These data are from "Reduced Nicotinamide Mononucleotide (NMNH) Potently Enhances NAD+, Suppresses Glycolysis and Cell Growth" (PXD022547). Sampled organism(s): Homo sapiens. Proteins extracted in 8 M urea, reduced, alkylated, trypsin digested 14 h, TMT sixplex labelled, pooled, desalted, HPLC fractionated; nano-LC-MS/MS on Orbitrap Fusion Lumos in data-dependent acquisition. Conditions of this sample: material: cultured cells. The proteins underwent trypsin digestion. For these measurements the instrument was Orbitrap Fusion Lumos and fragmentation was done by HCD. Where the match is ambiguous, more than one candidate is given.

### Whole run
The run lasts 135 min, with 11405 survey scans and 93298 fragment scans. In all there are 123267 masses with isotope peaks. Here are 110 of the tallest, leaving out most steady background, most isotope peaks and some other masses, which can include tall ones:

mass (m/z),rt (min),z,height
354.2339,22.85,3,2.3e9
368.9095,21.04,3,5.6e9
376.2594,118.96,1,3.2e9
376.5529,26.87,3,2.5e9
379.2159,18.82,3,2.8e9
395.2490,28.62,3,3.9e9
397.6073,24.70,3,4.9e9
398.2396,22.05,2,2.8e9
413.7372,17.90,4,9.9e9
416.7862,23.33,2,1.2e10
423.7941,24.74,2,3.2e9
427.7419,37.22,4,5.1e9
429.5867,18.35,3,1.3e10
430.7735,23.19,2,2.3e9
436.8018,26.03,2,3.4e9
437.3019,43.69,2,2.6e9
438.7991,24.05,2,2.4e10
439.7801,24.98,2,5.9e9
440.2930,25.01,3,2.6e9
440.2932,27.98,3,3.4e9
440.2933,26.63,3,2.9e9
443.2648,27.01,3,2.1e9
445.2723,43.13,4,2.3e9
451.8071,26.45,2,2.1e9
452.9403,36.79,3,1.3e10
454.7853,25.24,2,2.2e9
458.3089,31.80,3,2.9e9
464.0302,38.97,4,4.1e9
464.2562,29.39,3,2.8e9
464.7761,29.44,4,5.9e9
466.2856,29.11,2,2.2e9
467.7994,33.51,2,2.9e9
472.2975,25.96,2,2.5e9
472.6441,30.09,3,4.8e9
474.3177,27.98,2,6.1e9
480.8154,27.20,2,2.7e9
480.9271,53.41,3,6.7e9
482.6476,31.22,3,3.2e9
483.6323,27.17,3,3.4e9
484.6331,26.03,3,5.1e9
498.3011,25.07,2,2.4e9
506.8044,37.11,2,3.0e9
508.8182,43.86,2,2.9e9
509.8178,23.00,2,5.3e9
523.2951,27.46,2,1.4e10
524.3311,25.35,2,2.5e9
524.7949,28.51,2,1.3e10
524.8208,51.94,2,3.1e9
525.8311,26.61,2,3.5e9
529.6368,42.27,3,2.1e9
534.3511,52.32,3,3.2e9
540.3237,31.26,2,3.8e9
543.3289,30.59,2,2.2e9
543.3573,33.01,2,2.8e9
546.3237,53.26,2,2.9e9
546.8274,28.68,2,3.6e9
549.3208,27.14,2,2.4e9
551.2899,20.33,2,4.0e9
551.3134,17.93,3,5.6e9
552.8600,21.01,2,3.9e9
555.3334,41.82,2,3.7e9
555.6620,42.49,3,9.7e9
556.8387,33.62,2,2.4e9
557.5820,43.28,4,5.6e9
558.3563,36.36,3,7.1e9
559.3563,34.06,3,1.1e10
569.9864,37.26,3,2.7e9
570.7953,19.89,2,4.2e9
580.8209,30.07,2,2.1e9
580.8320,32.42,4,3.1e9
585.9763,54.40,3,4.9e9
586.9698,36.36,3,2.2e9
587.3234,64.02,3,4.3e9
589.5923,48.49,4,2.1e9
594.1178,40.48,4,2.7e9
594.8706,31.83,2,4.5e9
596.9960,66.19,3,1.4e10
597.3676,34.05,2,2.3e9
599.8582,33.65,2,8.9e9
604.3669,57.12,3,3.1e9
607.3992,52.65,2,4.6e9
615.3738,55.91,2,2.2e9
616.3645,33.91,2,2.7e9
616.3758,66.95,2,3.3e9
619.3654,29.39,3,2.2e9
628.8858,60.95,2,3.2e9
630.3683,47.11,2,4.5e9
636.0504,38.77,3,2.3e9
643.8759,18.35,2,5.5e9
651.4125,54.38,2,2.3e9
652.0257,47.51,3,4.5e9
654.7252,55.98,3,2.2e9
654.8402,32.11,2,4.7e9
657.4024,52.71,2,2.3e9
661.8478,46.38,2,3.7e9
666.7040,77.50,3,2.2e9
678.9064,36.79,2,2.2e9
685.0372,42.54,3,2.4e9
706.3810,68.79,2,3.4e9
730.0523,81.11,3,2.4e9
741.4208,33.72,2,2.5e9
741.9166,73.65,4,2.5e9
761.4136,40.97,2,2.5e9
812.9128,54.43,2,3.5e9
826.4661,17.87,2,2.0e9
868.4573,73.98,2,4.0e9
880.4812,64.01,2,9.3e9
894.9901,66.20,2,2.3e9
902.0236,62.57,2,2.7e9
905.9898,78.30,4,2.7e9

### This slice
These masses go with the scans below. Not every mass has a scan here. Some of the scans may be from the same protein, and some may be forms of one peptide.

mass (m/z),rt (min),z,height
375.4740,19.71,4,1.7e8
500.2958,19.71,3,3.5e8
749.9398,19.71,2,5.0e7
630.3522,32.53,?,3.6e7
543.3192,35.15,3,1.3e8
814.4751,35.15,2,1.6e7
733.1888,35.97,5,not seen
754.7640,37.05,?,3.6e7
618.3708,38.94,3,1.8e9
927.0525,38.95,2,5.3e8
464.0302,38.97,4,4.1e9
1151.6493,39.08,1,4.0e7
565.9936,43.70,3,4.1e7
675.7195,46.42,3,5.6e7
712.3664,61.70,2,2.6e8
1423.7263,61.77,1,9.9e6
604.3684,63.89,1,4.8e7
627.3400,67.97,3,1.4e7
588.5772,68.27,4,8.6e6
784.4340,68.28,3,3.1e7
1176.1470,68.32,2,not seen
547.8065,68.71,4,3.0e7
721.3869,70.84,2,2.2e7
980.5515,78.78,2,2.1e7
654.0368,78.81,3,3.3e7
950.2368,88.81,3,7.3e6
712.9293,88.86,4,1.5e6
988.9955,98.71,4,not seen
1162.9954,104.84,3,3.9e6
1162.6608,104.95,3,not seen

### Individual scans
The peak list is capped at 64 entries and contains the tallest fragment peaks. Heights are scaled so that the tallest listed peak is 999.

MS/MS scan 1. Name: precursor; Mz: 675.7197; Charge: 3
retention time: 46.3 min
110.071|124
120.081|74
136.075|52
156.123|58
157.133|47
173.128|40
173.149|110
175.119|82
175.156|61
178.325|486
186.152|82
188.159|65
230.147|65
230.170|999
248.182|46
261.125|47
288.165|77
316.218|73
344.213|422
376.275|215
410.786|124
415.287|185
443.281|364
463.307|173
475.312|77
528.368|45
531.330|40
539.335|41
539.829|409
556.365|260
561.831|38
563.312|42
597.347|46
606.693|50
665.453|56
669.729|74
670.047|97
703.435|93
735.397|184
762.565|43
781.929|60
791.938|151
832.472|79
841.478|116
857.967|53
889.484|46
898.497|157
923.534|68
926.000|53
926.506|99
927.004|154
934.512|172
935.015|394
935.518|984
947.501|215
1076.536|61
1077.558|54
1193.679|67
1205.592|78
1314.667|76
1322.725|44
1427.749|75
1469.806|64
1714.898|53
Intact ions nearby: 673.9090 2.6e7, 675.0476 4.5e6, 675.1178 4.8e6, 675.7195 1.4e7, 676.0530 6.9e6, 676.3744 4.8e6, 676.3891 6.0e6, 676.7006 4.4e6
Marked peaks: y1 376.275; y2 463.307; y3 2+ 410.786; y4 2+ 475.312; y5 2+ 539.829; y6 1193.679; y6 2+ 597.347; y7 1322.725; y8 1469.806; y8 2+ 735.397; y9 2+ 791.938; y10 2+ 841.478; b1 344.213; b2 443.281; b3 556.365; b4 703.435; b5 832.472; b6 947.501; b7 1076.536; b8 1205.592; b9 2+ 781.929; b3-NH3 539.335; a1 316.218; a2 415.287; a3 528.368; p-NH3 3+ 670.047; imm. F 120.081; cleaved tag 230.170
Sequence: [TMT6plex]-NVIFEDEEK[TMT6plex]SK[TMT6plex]
Estimated confidence: 0.99
Source protein: ADP-ribosylation factor-binding protein GGA1 (GGA1, Q9UJY5)

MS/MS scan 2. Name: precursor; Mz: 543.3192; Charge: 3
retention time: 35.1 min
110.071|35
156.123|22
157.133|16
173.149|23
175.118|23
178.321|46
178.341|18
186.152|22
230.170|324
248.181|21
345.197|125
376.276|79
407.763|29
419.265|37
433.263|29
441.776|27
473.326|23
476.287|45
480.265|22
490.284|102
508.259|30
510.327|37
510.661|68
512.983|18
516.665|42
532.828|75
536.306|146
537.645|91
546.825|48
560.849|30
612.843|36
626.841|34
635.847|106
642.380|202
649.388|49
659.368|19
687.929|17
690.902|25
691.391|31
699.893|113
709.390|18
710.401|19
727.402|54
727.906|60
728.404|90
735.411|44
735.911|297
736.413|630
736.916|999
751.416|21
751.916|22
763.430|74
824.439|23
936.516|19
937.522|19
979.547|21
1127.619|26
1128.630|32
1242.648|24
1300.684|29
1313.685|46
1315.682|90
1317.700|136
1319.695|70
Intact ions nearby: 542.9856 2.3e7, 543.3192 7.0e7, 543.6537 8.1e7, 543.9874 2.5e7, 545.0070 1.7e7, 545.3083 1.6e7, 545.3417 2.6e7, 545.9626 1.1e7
Marked peaks: y1 376.276; y2 536.306; y3 649.388; y4 763.430; y5 2+ 560.849; y6 2+ 642.380; b1 345.197; b2 508.259; b3 2+ 433.263; b4 2+ 490.284; b5 2+ 546.825; b6 2+ 626.841; a2 480.265; p-NH3 3+ 537.645; cleaved tag 230.170
Sequence: [TMT6plex]-DYK[TMT6plex]NIC[Carbamidomethyl]K[TMT6plex]
Estimated confidence: 0.99
Source protein: Pyruvate kinase PKM (PKM, P14618)

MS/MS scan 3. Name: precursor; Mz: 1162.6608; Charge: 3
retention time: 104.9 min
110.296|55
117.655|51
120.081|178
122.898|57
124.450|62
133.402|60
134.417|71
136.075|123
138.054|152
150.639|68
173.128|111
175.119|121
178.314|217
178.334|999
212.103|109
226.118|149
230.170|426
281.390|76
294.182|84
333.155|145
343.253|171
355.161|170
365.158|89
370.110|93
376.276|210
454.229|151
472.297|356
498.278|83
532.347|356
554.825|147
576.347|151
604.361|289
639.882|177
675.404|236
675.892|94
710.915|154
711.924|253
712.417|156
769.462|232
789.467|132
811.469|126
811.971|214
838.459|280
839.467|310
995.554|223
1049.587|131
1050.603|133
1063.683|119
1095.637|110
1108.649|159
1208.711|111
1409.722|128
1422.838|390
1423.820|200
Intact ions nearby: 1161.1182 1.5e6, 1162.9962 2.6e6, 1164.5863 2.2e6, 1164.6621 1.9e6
Marked peaks: y1 376.276; y5 1063.683; y5 2+ 532.347; y8 1422.838; y8 2+ 711.924; y10 2+ 811.971; b1 343.253; b2 472.297; b5 769.462; b7 995.554; b8 1108.649; imm. F 120.081; cleaved tag 230.170
Sequence: [TMT6plex]-IEPLSPELVAAASAVADSLPFDK[TMT6plex]QTTK[TMT6plex]
Estimated confidence: 0.90
Source protein: Small ribosomal subunit protein mS31 (MRPS31, Q92665)

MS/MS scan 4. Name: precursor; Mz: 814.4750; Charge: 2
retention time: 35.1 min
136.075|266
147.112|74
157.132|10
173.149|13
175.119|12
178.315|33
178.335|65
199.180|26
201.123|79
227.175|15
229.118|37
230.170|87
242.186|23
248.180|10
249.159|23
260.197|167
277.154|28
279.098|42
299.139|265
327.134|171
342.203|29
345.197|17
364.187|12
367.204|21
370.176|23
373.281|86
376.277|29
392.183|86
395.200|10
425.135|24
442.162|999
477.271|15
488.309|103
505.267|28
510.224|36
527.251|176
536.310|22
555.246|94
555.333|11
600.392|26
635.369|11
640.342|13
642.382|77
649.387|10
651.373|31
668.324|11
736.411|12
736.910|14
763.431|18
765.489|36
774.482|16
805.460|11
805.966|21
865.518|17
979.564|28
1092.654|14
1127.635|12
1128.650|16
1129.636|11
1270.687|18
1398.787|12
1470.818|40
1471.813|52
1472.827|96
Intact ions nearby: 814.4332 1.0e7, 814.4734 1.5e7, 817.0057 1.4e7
Marked peaks: y1 376.277; y2 536.310; y3 649.387; y4 763.431; y6 2+ 642.382; b1 345.197; b3 865.518; b4 979.564; b5 1092.654; p-H2O 2+ 805.460; p-NH3 2+ 805.966; imm. Y 136.075; cleaved tag 230.170
Sequence: [TMT6plex]-DYK[TMT6plex]NIC[Carbamidomethyl]K[TMT6plex]
Estimated confidence: 0.45
Other possibilities: something unlisted, probability 0.55
Source protein: Pyruvate kinase PKM (PKM, P14618), if the peptide is right

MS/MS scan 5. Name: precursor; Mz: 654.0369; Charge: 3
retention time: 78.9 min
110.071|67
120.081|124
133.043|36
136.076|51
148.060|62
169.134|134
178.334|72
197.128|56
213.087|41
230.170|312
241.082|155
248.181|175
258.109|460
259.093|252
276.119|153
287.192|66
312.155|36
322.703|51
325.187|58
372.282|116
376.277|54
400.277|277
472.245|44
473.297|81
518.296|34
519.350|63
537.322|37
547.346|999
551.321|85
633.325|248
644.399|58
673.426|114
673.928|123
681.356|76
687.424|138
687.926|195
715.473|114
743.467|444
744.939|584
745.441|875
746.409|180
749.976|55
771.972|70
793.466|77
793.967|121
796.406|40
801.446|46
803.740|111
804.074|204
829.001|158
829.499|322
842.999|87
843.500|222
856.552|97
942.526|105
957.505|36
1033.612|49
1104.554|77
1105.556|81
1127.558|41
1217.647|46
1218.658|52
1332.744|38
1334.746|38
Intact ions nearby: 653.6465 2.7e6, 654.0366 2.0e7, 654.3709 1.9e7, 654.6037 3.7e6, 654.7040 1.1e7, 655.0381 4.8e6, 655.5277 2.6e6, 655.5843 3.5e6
Marked peaks: y1 148.060; y2 276.119; y4 472.245; y7 1104.554; y8 1217.647; b1 287.192; b2 400.277; b3 547.346; b4 644.399; b5 743.467; b6 856.552; b8 2+ 687.424; b9 2+ 744.939; b10 2+ 793.466; b11 2+ 842.999; y2-H2O 258.109; y2-NH3 259.093; a2 372.282; a3 519.350; a5 715.473; PV-CO internal 169.134; PV internal 197.128; DP internal 213.087; DPV internal 312.155; PVQ internal 325.187; K[TMT6plex]D internal 473.297; C[Carbamidomethyl]K[TMT6plex] internal 518.296; C[Carbamidomethyl]K[TMT6plex]D internal 633.325; LC[Carbamidomethyl]K[TMT6plex]D internal 746.409; PVLC[Carbamidomethyl]K[TMT6plex]D internal 942.526; imm. F 120.081; imm. C(cam) 133.043; cleaved tag 230.170; b8 2+ M+1 687.926; b9 2+ M+1 745.441; b10 2+ M+1 793.967; y7 M+1 1105.556; y8 M+1 1218.658
Sequence: [TMT6plex]-GIFPVLC[Carbamidomethyl]K[TMT6plex]DPVQE
Estimated confidence: 0.99
Source protein: Pyruvate kinase PKM (PKM, P14618)

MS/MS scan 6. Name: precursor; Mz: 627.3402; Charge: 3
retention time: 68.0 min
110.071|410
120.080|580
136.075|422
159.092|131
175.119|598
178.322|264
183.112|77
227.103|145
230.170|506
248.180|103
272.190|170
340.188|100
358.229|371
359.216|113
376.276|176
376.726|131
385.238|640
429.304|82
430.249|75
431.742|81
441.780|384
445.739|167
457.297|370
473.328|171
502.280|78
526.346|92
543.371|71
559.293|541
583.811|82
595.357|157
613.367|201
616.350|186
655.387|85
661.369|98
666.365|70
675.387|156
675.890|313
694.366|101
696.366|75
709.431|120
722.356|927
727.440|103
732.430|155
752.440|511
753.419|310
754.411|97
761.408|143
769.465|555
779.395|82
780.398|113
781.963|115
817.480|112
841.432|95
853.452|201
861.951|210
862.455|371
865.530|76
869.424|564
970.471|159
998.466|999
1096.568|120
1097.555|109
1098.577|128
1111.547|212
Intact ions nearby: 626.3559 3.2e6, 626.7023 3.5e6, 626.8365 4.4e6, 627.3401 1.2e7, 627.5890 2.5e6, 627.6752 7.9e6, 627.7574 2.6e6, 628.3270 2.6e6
Marked peaks: y1 175.119; y4 543.371; y4 2+ 272.190; y6 769.465; y6 2+ 385.238; y7 2+ 441.780; y10 2+ 661.369; y12 2+ 761.408; b1 359.216; b2 430.249; b3 559.293; b4 722.356; b5 869.424; b6 998.466; b7 1111.547; b12 2+ 853.452; y4-NH3 526.346; y5-NH3 655.387; y6-NH3 752.440; y6-NH3 2+ 376.726; y7-NH3 865.530; a5 841.432; a6 970.471; PE internal 227.103; ELP internal 340.188; PELVR internal 595.357; imm. F 120.080; imm. Y 136.075; cleaved tag 230.170
Sequence: [TMT6plex]-EAEYFELPELVRR
Estimated confidence: 0.99
Source protein: BTB/POZ domain-containing protein KCTD12 (KCTD12, Q96CX2)

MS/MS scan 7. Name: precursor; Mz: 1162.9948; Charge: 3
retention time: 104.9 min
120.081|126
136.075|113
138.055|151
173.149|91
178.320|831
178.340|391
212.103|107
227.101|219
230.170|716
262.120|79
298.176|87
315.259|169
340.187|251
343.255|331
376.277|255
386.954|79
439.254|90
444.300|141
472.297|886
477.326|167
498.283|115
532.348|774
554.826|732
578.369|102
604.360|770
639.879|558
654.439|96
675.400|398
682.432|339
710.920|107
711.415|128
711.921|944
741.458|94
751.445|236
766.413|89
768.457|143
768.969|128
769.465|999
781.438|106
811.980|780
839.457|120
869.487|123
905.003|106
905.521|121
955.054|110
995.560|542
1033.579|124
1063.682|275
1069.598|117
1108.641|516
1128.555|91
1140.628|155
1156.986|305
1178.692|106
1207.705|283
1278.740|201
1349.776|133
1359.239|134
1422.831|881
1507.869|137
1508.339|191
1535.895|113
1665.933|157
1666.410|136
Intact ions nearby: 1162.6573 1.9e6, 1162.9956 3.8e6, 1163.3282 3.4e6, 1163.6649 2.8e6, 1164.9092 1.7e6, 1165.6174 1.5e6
Marked peaks: y1 376.277; y2 477.326; y3 578.369; y5 1063.682; y5 2+ 532.348; y6 1178.692; y8 1422.831; y8 2+ 711.921; y9 1535.895; y9 2+ 768.457; y10 2+ 811.980; y11 2+ 869.487; y12 2+ 905.003; y15 2+ 1033.579; y22 2+ 1359.239; b1 343.255; b2 472.297; b4 682.432; b5 769.465; b7 995.560; b8 1108.641; b9 1207.705; b10 1278.740; b11 1349.776; b13 1507.869; b5-H2O 751.445; a1 315.259; a2 444.300; a4 654.439; p-NH3 3+ 1156.986; EP internal 227.101; PLS internal 298.176; EPL internal 340.187; PELV internal 439.254; imm. F 120.081; cleaved tag 230.170
Sequence: [TMT6plex]-IEPLSPELVAAASAVADSLPFDK[TMT6plex]QTTK[TMT6plex] isolated at M+1
Estimated confidence: 0.99
Source protein: Small ribosomal subunit protein mS31 (MRPS31, Q92665)

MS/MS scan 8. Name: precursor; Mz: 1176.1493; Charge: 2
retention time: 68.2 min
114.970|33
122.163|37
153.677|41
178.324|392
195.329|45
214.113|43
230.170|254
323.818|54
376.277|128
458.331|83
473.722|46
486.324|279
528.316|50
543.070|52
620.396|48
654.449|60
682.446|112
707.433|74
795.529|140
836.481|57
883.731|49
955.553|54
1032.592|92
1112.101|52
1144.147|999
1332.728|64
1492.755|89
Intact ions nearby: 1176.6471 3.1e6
Marked peaks: y1 376.277; y3 620.396; y4 707.433; y5 836.481; y15 2+ 1112.101; b3 486.324; b5 682.446; b6 795.529; b7 955.553; y7-CH4SO 1032.592; a3 458.331; a5 654.449; p-CH4SO 2+ 1144.147; cleaved tag 230.170
Sequence: AGK[TMT6plex]PVIC[Carbamidomethyl]ATQM[Oxidation]LESMIK[TMT6plex]
Estimated confidence: 0.99
Source protein: Pyruvate kinase PKM (PKM, P14618)

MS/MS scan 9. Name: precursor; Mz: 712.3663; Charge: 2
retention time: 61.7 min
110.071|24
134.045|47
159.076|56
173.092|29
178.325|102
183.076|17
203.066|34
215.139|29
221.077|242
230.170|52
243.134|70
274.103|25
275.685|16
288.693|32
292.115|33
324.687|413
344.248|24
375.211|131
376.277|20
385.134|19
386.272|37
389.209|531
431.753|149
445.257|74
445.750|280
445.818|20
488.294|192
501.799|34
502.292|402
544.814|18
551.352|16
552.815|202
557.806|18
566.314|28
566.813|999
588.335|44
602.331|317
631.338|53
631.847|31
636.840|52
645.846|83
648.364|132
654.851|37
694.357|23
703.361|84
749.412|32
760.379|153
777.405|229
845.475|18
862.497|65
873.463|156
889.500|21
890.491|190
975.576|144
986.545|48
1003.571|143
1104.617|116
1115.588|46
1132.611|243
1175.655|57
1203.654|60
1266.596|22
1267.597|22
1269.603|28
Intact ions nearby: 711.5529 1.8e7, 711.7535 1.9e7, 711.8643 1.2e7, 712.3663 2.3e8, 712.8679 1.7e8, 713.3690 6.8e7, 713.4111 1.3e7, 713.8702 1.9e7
Marked peaks: y1 134.045; y2 221.077; y3 292.115; b1 386.272; b3 648.364; b4 777.405; b5 890.491; b5 2+ 445.750; b6 1003.571; b6 2+ 502.292; b7 1132.611; b7 2+ 566.813; b8 1203.654; b8 2+ 602.331; b9 2+ 645.846; y2-H2O 203.066; y3-H2O 274.103; b3-NH3 631.338; b4-NH3 760.379; b5-NH3 873.463; b6-NH3 986.545; b7-NH3 1115.588; b7-H2O 2+ 557.806; b9-H2O 2+ 636.840; a4 749.412; a5 862.497; a6 975.576; a7 1104.617; a8 1175.655; p-H2O 2+ 703.361; AS internal 159.076; EI-CO internal 215.139; EI internal 243.134; cleaved tag 230.170
Sequence: [TMT6plex]-RFDEILEASD
Estimated confidence: 0.99
Source protein: Pyruvate kinase PKM (PKM, P14618)

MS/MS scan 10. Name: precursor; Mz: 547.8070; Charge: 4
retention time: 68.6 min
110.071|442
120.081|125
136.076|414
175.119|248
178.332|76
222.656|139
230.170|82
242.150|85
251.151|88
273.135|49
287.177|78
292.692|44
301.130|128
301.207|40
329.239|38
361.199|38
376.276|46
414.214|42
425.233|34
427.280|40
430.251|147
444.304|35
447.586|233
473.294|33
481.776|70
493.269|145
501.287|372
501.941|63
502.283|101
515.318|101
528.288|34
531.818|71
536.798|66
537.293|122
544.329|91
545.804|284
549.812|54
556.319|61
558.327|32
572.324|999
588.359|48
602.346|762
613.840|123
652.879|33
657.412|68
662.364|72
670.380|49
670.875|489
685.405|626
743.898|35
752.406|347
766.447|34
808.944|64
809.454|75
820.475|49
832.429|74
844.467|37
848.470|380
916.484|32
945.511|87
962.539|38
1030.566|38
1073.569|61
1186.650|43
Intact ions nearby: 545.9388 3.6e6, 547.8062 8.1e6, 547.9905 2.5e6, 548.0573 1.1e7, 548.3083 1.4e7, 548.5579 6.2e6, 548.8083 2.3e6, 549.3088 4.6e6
Marked peaks: y1 175.119; y3 444.304; y3 2+ 222.656; y4 2+ 287.177; y6 2+ 425.233; y7 962.539; y7 2+ 481.776; y8 2+ 545.804; y9 2+ 602.346; y10 2+ 670.875; y10 3+ 447.586; y11 2+ 752.406; y11 3+ 501.941; y12 2+ 808.944; y13 2+ 844.467; b1 301.207; b2 430.251; b3 501.287; b4 572.324; b5 685.405; b6 848.470; b7 2+ 493.269; b8 2+ 549.812; b9 2+ 613.840; b10 2+ 670.380; y3-NH3 427.280; y4-NH3 556.319; y6-NH3 832.429; y7-NH3 945.511; y8-NH3 1073.569; y8-H2O 2+ 536.798; y8-NH3 2+ 537.293; y9-NH3 1186.650; y10-NH3 2+ 662.364; y11-NH3 2+ 743.898; a3 473.294; a4 544.329; a5 657.412; a6 820.475; LQ internal 242.150; HL internal 251.151; YH-CO internal 273.135; YH internal 301.130; IYH internal 414.214; imm. H 110.071; imm. F 120.081; imm. Y 136.076; cleaved tag 230.170
Sequence: [TMT6plex]-AEAAIYHLQLFEELRR
Estimated confidence: 0.99
Source protein: Pyruvate kinase PKM (PKM, P14618)

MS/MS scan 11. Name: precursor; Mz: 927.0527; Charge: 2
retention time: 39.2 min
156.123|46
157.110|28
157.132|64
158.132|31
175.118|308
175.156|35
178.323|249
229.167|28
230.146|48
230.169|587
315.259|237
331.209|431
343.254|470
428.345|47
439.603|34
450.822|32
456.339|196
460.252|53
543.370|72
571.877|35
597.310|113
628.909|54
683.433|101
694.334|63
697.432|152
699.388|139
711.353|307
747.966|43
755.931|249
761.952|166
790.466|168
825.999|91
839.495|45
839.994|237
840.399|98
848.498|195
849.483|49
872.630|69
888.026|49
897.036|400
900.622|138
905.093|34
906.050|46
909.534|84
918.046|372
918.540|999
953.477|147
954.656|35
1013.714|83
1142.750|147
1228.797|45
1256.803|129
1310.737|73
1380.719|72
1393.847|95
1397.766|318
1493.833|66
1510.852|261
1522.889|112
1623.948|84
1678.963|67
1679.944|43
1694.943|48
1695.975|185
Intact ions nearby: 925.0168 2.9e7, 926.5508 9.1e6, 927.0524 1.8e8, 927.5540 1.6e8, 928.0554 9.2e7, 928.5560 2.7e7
Marked peaks: y1 175.118; y3 331.209; y4 460.252; y5 597.310; y6 711.353; y7 840.399; y8 953.477; y9 1310.737; y10 1397.766; y10 2+ 699.388; y11 1510.852; y11 2+ 755.931; b1 343.254; b2 456.339; b3 543.370; b4 900.622; b5 1013.714; b6 1142.750; b6 2+ 571.877; b7 1256.803; b7 2+ 628.909; b8 1393.847; b8 2+ 697.432; b9 1522.889; b9 2+ 761.952; b10 2+ 790.466; b11 1678.963; b11 2+ 839.994; y6-NH3 694.334; y11-NH3 1493.833; a1 315.259; a2 428.345; a4 872.630; a7 1228.797; p-H2O 2+ 918.046; p-NH3 2+ 918.540; cleaved tag 230.169
Sequence: [TMT6plex]-IISK[TMT6plex]IENHEGVR
Estimated confidence: 0.99
Source protein: Pyruvate kinase PKM (PKM, P14618)

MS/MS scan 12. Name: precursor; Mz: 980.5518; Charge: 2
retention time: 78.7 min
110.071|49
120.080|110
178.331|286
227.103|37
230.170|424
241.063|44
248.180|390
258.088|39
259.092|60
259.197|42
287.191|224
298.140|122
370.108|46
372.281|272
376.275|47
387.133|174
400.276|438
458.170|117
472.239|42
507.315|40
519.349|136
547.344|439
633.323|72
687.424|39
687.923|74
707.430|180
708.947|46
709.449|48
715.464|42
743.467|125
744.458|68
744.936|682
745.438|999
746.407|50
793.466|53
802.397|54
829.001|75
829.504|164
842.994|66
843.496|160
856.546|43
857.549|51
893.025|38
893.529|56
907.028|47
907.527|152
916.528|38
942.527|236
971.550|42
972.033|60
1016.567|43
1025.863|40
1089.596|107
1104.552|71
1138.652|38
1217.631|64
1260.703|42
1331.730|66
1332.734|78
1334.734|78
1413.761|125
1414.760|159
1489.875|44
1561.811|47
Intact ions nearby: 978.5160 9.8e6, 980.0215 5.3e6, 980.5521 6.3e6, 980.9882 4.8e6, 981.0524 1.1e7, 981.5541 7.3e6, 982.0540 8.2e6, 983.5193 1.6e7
The same neutral mass as scan 5, in a different charge state and at about the same time. Recurring here: that scan's b6, b8 2+, b9 2+, b10 2+, b11 2+, y4, y7 and y8.
Marked peaks: y4 472.239; y7 1104.552; y8 1217.631; y10 1413.761; b1 287.191; b2 400.276; b3 547.344; b5 743.467; b6 856.546; b7 1016.567; b8 2+ 687.424; b9 2+ 744.936; b10 2+ 793.466; b11 2+ 842.994; b12 2+ 907.028; y2-NH3 259.092; a1 259.197; a2 372.281; a3 519.349; p-H2O 2+ 971.550; p-NH3 2+ 972.033; C[Carbamidomethyl]K[TMT6plex]D internal 633.323; LC[Carbamidomethyl]K[TMT6plex]D internal 746.407; PVLC[Carbamidomethyl]K[TMT6plex]D internal 942.527; imm. F 120.080; cleaved tag 230.170; b9 2+ M+1 745.438; y10 M+1 1414.760
Sequence: [TMT6plex]-GIFPVLC[Carbamidomethyl]K[TMT6plex]DPVQE
Estimated confidence: 0.99
Source protein: Pyruvate kinase PKM (PKM, P14618)

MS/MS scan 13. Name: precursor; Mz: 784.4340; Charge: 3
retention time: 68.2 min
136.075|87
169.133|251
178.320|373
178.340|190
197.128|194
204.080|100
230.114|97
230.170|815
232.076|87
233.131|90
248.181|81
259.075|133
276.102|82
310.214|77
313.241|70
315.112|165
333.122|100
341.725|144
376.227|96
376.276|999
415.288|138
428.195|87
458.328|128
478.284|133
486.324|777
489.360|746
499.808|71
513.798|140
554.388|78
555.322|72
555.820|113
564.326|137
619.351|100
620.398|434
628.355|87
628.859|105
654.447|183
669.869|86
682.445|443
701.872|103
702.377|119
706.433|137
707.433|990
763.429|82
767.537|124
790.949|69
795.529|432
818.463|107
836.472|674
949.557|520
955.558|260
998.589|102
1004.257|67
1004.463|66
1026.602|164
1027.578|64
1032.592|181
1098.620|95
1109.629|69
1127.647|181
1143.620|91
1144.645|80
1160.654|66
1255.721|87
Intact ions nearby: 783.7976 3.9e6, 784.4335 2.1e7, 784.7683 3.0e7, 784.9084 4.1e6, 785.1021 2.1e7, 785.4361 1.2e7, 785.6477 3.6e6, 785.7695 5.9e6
The same neutral mass as scan 8, at another charge and at about the same time. Shared peaks include scan 8's b3, b5, b6, b7, y1, y3, y4 and y5.
Marked peaks: y1 376.276; y2 489.360; y3 620.398; y4 707.433; y5 836.472; y6 949.557; b3 486.324; b5 682.445; b5 2+ 341.725; b6 795.529; b7 955.558; b7 2+ 478.284; b8 1026.602; b8 2+ 513.798; b9 1127.647; b9 2+ 564.326; b10 2+ 628.355; b11 2+ 701.872; y5-H2O 818.463; y7-CH4SO 1032.592; y8-CH4SO 1160.654; b9-H2O 1109.629; b9-H2O 2+ 555.322; b10-H2O 2+ 619.351; a3 458.328; a5 654.447; a6 767.537; PV-CO internal 169.133; PV internal 197.128; C[Carbamidomethyl]A-CO internal 204.080; TQ internal 230.114; C[Carbamidomethyl]A internal 232.076; QM[Oxidation] internal 276.102; PVI internal 310.214; C[Carbamidomethyl]AT-H2O internal 315.112; C[Carbamidomethyl]AT internal 333.122; GK[TMT6plex] internal 415.288; K[TMT6plex]PV internal 554.388; cleaved tag 230.170; b10 2+ M+1 628.859; b11 2+ M+1 702.377
Sequence: AGK[TMT6plex]PVIC[Carbamidomethyl]ATQM[Oxidation]LESMIK[TMT6plex]
Estimated confidence: 0.99
Source protein: Pyruvate kinase PKM (PKM, P14618)

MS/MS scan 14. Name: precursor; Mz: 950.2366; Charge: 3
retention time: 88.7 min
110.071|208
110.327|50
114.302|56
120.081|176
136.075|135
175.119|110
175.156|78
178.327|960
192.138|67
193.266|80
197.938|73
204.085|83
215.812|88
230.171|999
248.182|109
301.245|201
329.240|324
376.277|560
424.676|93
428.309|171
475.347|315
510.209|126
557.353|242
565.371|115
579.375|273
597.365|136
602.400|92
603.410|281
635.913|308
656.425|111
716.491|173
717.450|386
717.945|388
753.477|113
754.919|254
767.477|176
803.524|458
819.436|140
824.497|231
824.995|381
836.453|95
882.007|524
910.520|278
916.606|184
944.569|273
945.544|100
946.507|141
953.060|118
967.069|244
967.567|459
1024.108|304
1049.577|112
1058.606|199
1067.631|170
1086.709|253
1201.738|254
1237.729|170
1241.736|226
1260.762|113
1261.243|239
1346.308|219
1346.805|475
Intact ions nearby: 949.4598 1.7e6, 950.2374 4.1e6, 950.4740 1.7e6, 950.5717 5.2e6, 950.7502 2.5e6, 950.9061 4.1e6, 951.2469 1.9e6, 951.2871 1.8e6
Marked peaks: y1 376.277; y2 475.347; y3 603.410; y4 716.491; y5 803.524; y6 916.606; y8 1086.709; y9 1201.738; y19 2+ 1260.762; b1 329.240; b2 428.309; b3 557.353; b4 656.425; b7 2+ 579.375; b8 2+ 635.913; b9 2+ 717.450; b11 2+ 824.497; b12 2+ 882.007; b13 2+ 910.520; b14 2+ 967.069; b16-NH3 2+ 1058.606; a1 301.245; p-NH3 3+ 944.569; imm. Y 136.075; cleaved tag 230.171; b11 2+ M+1 824.995; b14 2+ M+1 967.567
Sequence: [TMT6plex]-VVEVGSK[TMT6plex]IYVDDGLISLQVK[TMT6plex]
Estimated confidence: 0.99
Source protein: Pyruvate kinase PKM (PKM, P14618)

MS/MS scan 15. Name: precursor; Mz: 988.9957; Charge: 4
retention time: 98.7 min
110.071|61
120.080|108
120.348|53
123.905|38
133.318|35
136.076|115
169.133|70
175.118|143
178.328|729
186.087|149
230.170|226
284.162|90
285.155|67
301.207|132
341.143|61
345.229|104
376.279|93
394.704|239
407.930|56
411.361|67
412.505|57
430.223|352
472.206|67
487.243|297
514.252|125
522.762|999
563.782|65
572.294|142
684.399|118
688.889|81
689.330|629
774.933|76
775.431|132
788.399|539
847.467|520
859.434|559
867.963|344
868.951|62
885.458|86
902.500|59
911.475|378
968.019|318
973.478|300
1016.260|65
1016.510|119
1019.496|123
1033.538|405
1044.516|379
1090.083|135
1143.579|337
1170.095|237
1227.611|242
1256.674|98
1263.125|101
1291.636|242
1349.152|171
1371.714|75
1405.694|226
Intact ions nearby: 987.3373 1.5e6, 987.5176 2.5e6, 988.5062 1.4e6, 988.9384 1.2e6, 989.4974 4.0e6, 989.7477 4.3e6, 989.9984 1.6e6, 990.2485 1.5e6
Marked peaks: y1 175.118; y3 345.229; y6 684.399; y7 847.467; y10 2+ 688.889; y12 2+ 774.933; y14 2+ 867.963; y15 2+ 911.475; y16 2+ 968.019; y17 2+ 1033.538; y18 2+ 1090.083; y19 2+ 1170.095; y20 2+ 1227.611; y21 2+ 1263.125; y22 2+ 1291.636; y23 2+ 1349.152; y24 2+ 1405.694; b1 301.207; b5 689.330; b6 788.399; b7 859.434; b8 973.478; b9 1044.516; b10 1143.579; b11 1256.674; AN internal 186.087; VAN internal 285.155; imm. Y 136.076; cleaved tag 230.170; y12 2+ M+1 775.431
Sequence: [TMT6plex]-AEGSDVANAVLDGADC[Carbamidomethyl]IMLSGETAK[TMT6plex]GDYPLEAVR
Estimated confidence: 0.99
Source protein: Pyruvate kinase PKM (PKM, P14618)

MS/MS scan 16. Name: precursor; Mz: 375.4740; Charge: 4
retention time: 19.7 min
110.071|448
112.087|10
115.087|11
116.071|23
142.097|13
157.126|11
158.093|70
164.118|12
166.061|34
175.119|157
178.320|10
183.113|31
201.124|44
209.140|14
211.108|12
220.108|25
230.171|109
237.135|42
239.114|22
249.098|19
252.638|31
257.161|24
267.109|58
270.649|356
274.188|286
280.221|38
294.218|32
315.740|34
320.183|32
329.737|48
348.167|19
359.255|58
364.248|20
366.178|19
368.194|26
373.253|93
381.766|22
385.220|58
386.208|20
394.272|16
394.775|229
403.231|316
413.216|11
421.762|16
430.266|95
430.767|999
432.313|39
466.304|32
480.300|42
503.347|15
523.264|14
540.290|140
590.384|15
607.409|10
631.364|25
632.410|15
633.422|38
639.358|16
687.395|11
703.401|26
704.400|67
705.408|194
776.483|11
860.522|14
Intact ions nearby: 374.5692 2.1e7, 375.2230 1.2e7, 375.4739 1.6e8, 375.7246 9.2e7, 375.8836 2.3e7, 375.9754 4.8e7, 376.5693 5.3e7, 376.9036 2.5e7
Marked peaks: y1 175.119; y2 274.188; y3 403.231; y4 540.290; y4 2+ 270.649; y5 639.358; y5 2+ 320.183; y7 4+ 211.108; b1 2+ 294.218; b2 2+ 329.737; b3 2+ 373.253; b4 860.522; b4 2+ 430.767; b5 2+ 480.300; y1-NH3 158.093; y2-NH3 257.161; y3-H2O 385.220; y3-NH3 386.208; y4-NH3 523.264; b3-H2O 2+ 364.248; b4-H2O 2+ 421.762; VH-CO internal 209.140; VH internal 237.135; HE-CO internal 239.114; HE-H2O internal 249.098; HE internal 267.109; VHE-H2O internal 348.167; VHE internal 366.178; imm. H 110.071; imm. R-NH3 112.087; cleaved tag 230.171
Sequence: [TMT6plex]-K[TMT6plex]ASDVHEVR
Estimated confidence: 0.99
Source protein: Pyruvate kinase PKM (PKM, P14618)

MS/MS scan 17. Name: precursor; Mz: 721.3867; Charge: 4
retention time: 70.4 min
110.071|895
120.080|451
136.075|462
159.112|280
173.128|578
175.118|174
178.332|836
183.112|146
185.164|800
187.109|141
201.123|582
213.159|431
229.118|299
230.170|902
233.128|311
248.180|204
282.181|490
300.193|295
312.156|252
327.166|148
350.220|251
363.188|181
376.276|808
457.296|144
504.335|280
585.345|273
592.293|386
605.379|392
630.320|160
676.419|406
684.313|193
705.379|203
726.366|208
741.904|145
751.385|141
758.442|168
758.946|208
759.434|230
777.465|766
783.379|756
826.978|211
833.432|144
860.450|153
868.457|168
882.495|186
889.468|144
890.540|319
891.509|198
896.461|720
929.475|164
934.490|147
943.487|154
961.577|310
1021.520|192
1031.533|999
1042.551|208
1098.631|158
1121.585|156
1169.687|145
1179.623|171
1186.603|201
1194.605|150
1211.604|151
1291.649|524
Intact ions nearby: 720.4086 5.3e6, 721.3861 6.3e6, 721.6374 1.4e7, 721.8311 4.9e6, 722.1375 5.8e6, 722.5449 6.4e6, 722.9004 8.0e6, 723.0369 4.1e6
Marked peaks: nothing assigned
Sequence: not identified

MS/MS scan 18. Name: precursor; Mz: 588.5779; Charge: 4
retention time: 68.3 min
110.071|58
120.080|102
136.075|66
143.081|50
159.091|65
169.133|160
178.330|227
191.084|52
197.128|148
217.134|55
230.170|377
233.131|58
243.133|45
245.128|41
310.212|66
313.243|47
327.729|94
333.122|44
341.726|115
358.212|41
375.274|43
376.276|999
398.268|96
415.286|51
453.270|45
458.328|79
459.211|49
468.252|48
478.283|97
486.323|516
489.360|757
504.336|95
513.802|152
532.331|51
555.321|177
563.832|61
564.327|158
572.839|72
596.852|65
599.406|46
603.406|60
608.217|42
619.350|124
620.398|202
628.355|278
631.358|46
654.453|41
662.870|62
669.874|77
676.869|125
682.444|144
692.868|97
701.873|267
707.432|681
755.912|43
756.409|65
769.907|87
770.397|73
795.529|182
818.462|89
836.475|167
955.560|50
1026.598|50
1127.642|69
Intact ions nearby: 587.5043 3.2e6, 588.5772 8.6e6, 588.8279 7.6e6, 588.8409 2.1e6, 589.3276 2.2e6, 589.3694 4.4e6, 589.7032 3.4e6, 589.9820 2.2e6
Same neutral mass as scan 8, in a different charge state and at about the same time. Recurring here: scan 8's b3, b5, b6, b7, y1, y3, y4 and y5.
Marked peaks: y1 376.276; y2 489.360; y3 620.398; y4 707.432; y5 836.475; b3 486.323; b5 682.444; b5 2+ 341.726; b6 795.529; b6 2+ 398.268; b7 955.560; b7 2+ 478.283; b8 1026.598; b8 2+ 513.802; b9 1127.642; b9 2+ 564.327; b10 2+ 628.355; b11 2+ 701.873; y5-H2O 818.462; b9-H2O 2+ 555.321; b10-H2O 2+ 619.350; b11-H2O 2+ 692.868; a3 458.328; a5 654.453; PV-CO internal 169.133; PV internal 197.128; LE internal 243.133; PVI internal 310.212; C[Carbamidomethyl]AT internal 333.122; GK[TMT6plex] internal 415.286; cleaved tag 230.170
Sequence: AGK[TMT6plex]PVIC[Carbamidomethyl]ATQM[Oxidation]LESMIK[TMT6plex]
Estimated confidence: 0.99
Source protein: Pyruvate kinase PKM (PKM, P14618)

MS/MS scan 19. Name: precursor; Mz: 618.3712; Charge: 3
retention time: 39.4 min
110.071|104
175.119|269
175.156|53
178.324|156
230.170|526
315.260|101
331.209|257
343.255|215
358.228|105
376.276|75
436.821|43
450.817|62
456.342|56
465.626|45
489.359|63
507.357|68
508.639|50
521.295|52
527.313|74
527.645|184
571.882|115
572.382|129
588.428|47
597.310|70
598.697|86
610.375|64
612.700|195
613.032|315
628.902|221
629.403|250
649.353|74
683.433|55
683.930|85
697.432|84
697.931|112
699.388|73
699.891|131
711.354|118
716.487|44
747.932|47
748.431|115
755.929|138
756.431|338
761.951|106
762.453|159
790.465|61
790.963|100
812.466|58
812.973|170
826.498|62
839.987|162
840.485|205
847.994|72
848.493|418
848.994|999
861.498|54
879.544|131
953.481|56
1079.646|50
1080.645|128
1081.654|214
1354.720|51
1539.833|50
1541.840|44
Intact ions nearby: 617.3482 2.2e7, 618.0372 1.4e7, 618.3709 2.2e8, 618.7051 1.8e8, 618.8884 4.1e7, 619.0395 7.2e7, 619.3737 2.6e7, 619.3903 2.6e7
The same neutral mass as scan 11, at another charge and at about the same time. The peaks in common include that scan's b10 2+, y1, y3, y5, y6, y8, y10 2+ and y11 2+.
Marked peaks: y1 175.119; y3 331.209; y5 597.310; y6 711.354; y8 953.481; y10 2+ 699.388; y11 2+ 755.929; b1 343.255; b2 456.342; b4 2+ 450.817; b5 2+ 507.357; b6 2+ 571.882; b7 2+ 628.902; b8 2+ 697.432; b9 2+ 761.951; b10 2+ 790.465; a1 315.260; p-NH3 3+ 612.700; imm. H 110.071; cleaved tag 230.170; b6 2+ M+1 572.382; p-NH3 3+ M+1 613.032; b7 2+ M+1 629.403; b8 2+ M+1 697.931; b9 2+ M+1 762.453; b10 2+ M+1 790.963
Sequence: [TMT6plex]-IISK[TMT6plex]IENHEGVR
Estimated confidence: 0.99
Source protein: Pyruvate kinase PKM (PKM, P14618)

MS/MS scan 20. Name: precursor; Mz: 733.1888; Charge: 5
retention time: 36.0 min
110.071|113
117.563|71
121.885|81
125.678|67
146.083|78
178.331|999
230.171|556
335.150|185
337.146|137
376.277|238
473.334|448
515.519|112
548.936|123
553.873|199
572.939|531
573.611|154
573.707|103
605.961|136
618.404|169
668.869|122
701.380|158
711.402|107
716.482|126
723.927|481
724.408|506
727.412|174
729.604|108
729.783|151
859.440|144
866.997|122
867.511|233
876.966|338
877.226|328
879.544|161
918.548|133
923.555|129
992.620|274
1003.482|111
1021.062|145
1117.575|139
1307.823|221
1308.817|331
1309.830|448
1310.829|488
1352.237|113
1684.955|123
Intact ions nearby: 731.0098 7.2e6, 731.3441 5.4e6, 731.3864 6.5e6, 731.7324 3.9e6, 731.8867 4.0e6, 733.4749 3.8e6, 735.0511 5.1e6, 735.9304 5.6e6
Marked peaks: nothing assigned
Sequence: no peptide assigned

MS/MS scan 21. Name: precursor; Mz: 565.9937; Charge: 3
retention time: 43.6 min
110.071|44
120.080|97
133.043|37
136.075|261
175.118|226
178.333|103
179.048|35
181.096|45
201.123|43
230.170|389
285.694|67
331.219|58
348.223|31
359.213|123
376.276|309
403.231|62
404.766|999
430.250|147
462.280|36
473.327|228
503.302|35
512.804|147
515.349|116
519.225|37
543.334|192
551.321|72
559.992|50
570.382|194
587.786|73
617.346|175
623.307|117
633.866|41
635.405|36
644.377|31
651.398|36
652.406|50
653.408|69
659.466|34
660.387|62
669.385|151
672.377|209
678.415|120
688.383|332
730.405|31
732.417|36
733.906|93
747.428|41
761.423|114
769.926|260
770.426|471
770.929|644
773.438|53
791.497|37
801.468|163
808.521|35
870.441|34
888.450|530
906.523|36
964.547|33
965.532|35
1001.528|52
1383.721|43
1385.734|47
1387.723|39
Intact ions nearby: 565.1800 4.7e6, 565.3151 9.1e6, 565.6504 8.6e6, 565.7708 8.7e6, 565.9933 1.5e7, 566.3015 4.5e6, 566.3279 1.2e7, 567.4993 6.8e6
Marked peaks: y1 175.118; y3 2+ 348.223; y4 808.521; y4 2+ 404.766; y5 2+ 462.280; y6 2+ 512.804; y8 2+ 633.866; y9 2+ 669.385; b1 359.213; b2 430.250; b3 543.334; b4 672.377; b6 888.450; b7 1001.528; y3-NH3 678.415; y4-NH3 791.497; y5-NH3 906.523; y9-H2O 2+ 660.387; b6-H2O 870.441; a1 331.219; a4 644.377; p-H2O 3+ 559.992; imm. Y 136.075; cleaved tag 230.170
Sequence: [TMT6plex]-EALETDLYK[TMT6plex]R
Estimated confidence: 0.99
Source protein: DNA repair protein XRCC4 (XRCC4, Q13426)

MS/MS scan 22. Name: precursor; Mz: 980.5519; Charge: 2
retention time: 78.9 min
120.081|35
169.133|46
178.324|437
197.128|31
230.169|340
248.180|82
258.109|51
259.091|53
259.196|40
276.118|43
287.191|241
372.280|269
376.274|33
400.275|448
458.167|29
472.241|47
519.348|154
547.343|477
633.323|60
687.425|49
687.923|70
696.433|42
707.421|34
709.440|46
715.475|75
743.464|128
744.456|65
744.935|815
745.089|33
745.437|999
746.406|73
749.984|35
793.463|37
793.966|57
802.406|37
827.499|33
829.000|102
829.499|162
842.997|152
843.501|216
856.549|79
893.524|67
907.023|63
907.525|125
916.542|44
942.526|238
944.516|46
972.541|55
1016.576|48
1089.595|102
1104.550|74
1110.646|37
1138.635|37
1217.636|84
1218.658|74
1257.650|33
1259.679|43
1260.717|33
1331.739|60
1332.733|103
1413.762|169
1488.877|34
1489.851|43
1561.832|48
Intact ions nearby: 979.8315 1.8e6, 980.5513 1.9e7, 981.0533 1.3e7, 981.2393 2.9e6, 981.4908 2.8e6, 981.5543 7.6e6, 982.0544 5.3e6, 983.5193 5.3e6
Same precursor as scan 12 and at about the same time. Recurring here: scan 12's b9 2+, b10 2+, b11 2+, b12 2+, y4, y7, y8 and y10.
Marked peaks: y2 276.118; y4 472.241; y6 944.516; y7 1104.550; y8 1217.636; y10 1413.762; b1 287.191; b2 400.275; b3 547.343; b5 743.464; b6 856.549; b7 1016.576; b8 2+ 687.425; b9 1488.877; b9 2+ 744.935; b10 2+ 793.463; b11 2+ 842.997; b12 2+ 907.023; y2-H2O 258.109; y2-NH3 259.091; a1 259.196; a2 372.280; a3 519.348; PV-CO internal 169.133; PV internal 197.128; C[Carbamidomethyl]K[TMT6plex]D internal 633.323; LC[Carbamidomethyl]K[TMT6plex]D internal 746.406; PVLC[Carbamidomethyl]K[TMT6plex] internal 827.499; PVLC[Carbamidomethyl]K[TMT6plex]D internal 942.526; imm. F 120.081; cleaved tag 230.169; b8 2+ M+1 687.923; b9 2+ M+1 745.437; b10 2+ M+1 793.966; b11 2+ M+1 843.501; b12 2+ M+1 907.525
Sequence: [TMT6plex]-GIFPVLC[Carbamidomethyl]K[TMT6plex]DPVQE
Estimated confidence: 0.99
Source protein: Pyruvate kinase PKM (PKM, P14618)

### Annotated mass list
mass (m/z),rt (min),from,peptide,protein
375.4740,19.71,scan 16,[TMT6plex]-K[TMT6plex]ASDVHEVR,PKM
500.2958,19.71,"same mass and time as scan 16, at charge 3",[TMT6plex]-K[TMT6plex]ASDVHEVR,PKM
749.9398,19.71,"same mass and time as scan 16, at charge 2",[TMT6plex]-K[TMT6plex]ASDVHEVR,PKM
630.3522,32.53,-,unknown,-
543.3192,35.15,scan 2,[TMT6plex]-DYK[TMT6plex]NIC[Carbamidomethyl]K[TMT6plex],PKM
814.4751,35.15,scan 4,[TMT6plex]-DYK[TMT6plex]NIC[Carbamidomethyl]K[TMT6plex] (only a guess),"PKM, if the peptide is right"
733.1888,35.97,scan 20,unknown,-
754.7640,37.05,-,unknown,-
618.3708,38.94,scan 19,[TMT6plex]-IISK[TMT6plex]IENHEGVR,PKM
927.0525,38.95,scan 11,[TMT6plex]-IISK[TMT6plex]IENHEGVR,PKM
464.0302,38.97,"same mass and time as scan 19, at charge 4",[TMT6plex]-IISK[TMT6plex]IENHEGVR,PKM
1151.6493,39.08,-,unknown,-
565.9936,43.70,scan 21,[TMT6plex]-EALETDLYK[TMT6plex]R,XRCC4
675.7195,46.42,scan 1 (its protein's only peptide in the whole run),[TMT6plex]-NVIFEDEEK[TMT6plex]SK[TMT6plex],GGA1 (rests on one peptide)
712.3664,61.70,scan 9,[TMT6plex]-RFDEILEASD,PKM
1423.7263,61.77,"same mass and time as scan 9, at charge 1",[TMT6plex]-RFDEILEASD,PKM
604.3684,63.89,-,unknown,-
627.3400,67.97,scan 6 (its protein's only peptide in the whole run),[TMT6plex]-EAEYFELPELVRR,KCTD12 (rests on one peptide)
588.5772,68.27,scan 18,AGK[TMT6plex]PVIC[Carbamidomethyl]ATQM[Oxidation]LESMIK[TMT6plex],PKM
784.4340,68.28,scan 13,AGK[TMT6plex]PVIC[Carbamidomethyl]ATQM[Oxidation]LESMIK[TMT6plex],PKM
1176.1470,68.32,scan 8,AGK[TMT6plex]PVIC[Carbamidomethyl]ATQM[Oxidation]LESMIK[TMT6plex],PKM
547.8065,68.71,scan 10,[TMT6plex]-AEAAIYHLQLFEELRR,PKM
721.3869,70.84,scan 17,unknown,-
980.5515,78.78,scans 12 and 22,[TMT6plex]-GIFPVLC[Carbamidomethyl]K[TMT6plex]DPVQE,PKM
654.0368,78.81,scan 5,[TMT6plex]-GIFPVLC[Carbamidomethyl]K[TMT6plex]DPVQE,PKM
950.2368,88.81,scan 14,[TMT6plex]-VVEVGSK[TMT6plex]IYVDDGLISLQVK[TMT6plex],PKM
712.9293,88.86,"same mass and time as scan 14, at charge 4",[TMT6plex]-VVEVGSK[TMT6plex]IYVDDGLISLQVK[TMT6plex],PKM
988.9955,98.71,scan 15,[TMT6plex]-AEGSDVANAVLDGADC[Carbamidomethyl]IMLSGETAK[TMT6plex]GDYPLEAVR,PKM
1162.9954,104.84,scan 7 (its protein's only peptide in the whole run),[TMT6plex]-IEPLSPELVAAASAVADSLPFDK[TMT6plex]QTTK[TMT6plex] isolated at M+1,MRPS31 (rests on one peptide)
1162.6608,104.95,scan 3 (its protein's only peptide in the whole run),[TMT6plex]-IEPLSPELVAAASAVADSLPFDK[TMT6plex]QTTK[TMT6plex],MRPS31 (rests on one peptide)

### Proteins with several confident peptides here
- Scans 2, 5, 8, 9, 10, 11, 12, 13, 14, 15, 16, 18, 19 and 22: 9 peptides of Pyruvate kinase PKM (PKM, P14618). These scans cover residues 160-186, 247-255, 267-288, 320-336, 343-376, 385-400 and 468-480 of its 531 residues. Scan 4 may belong here too.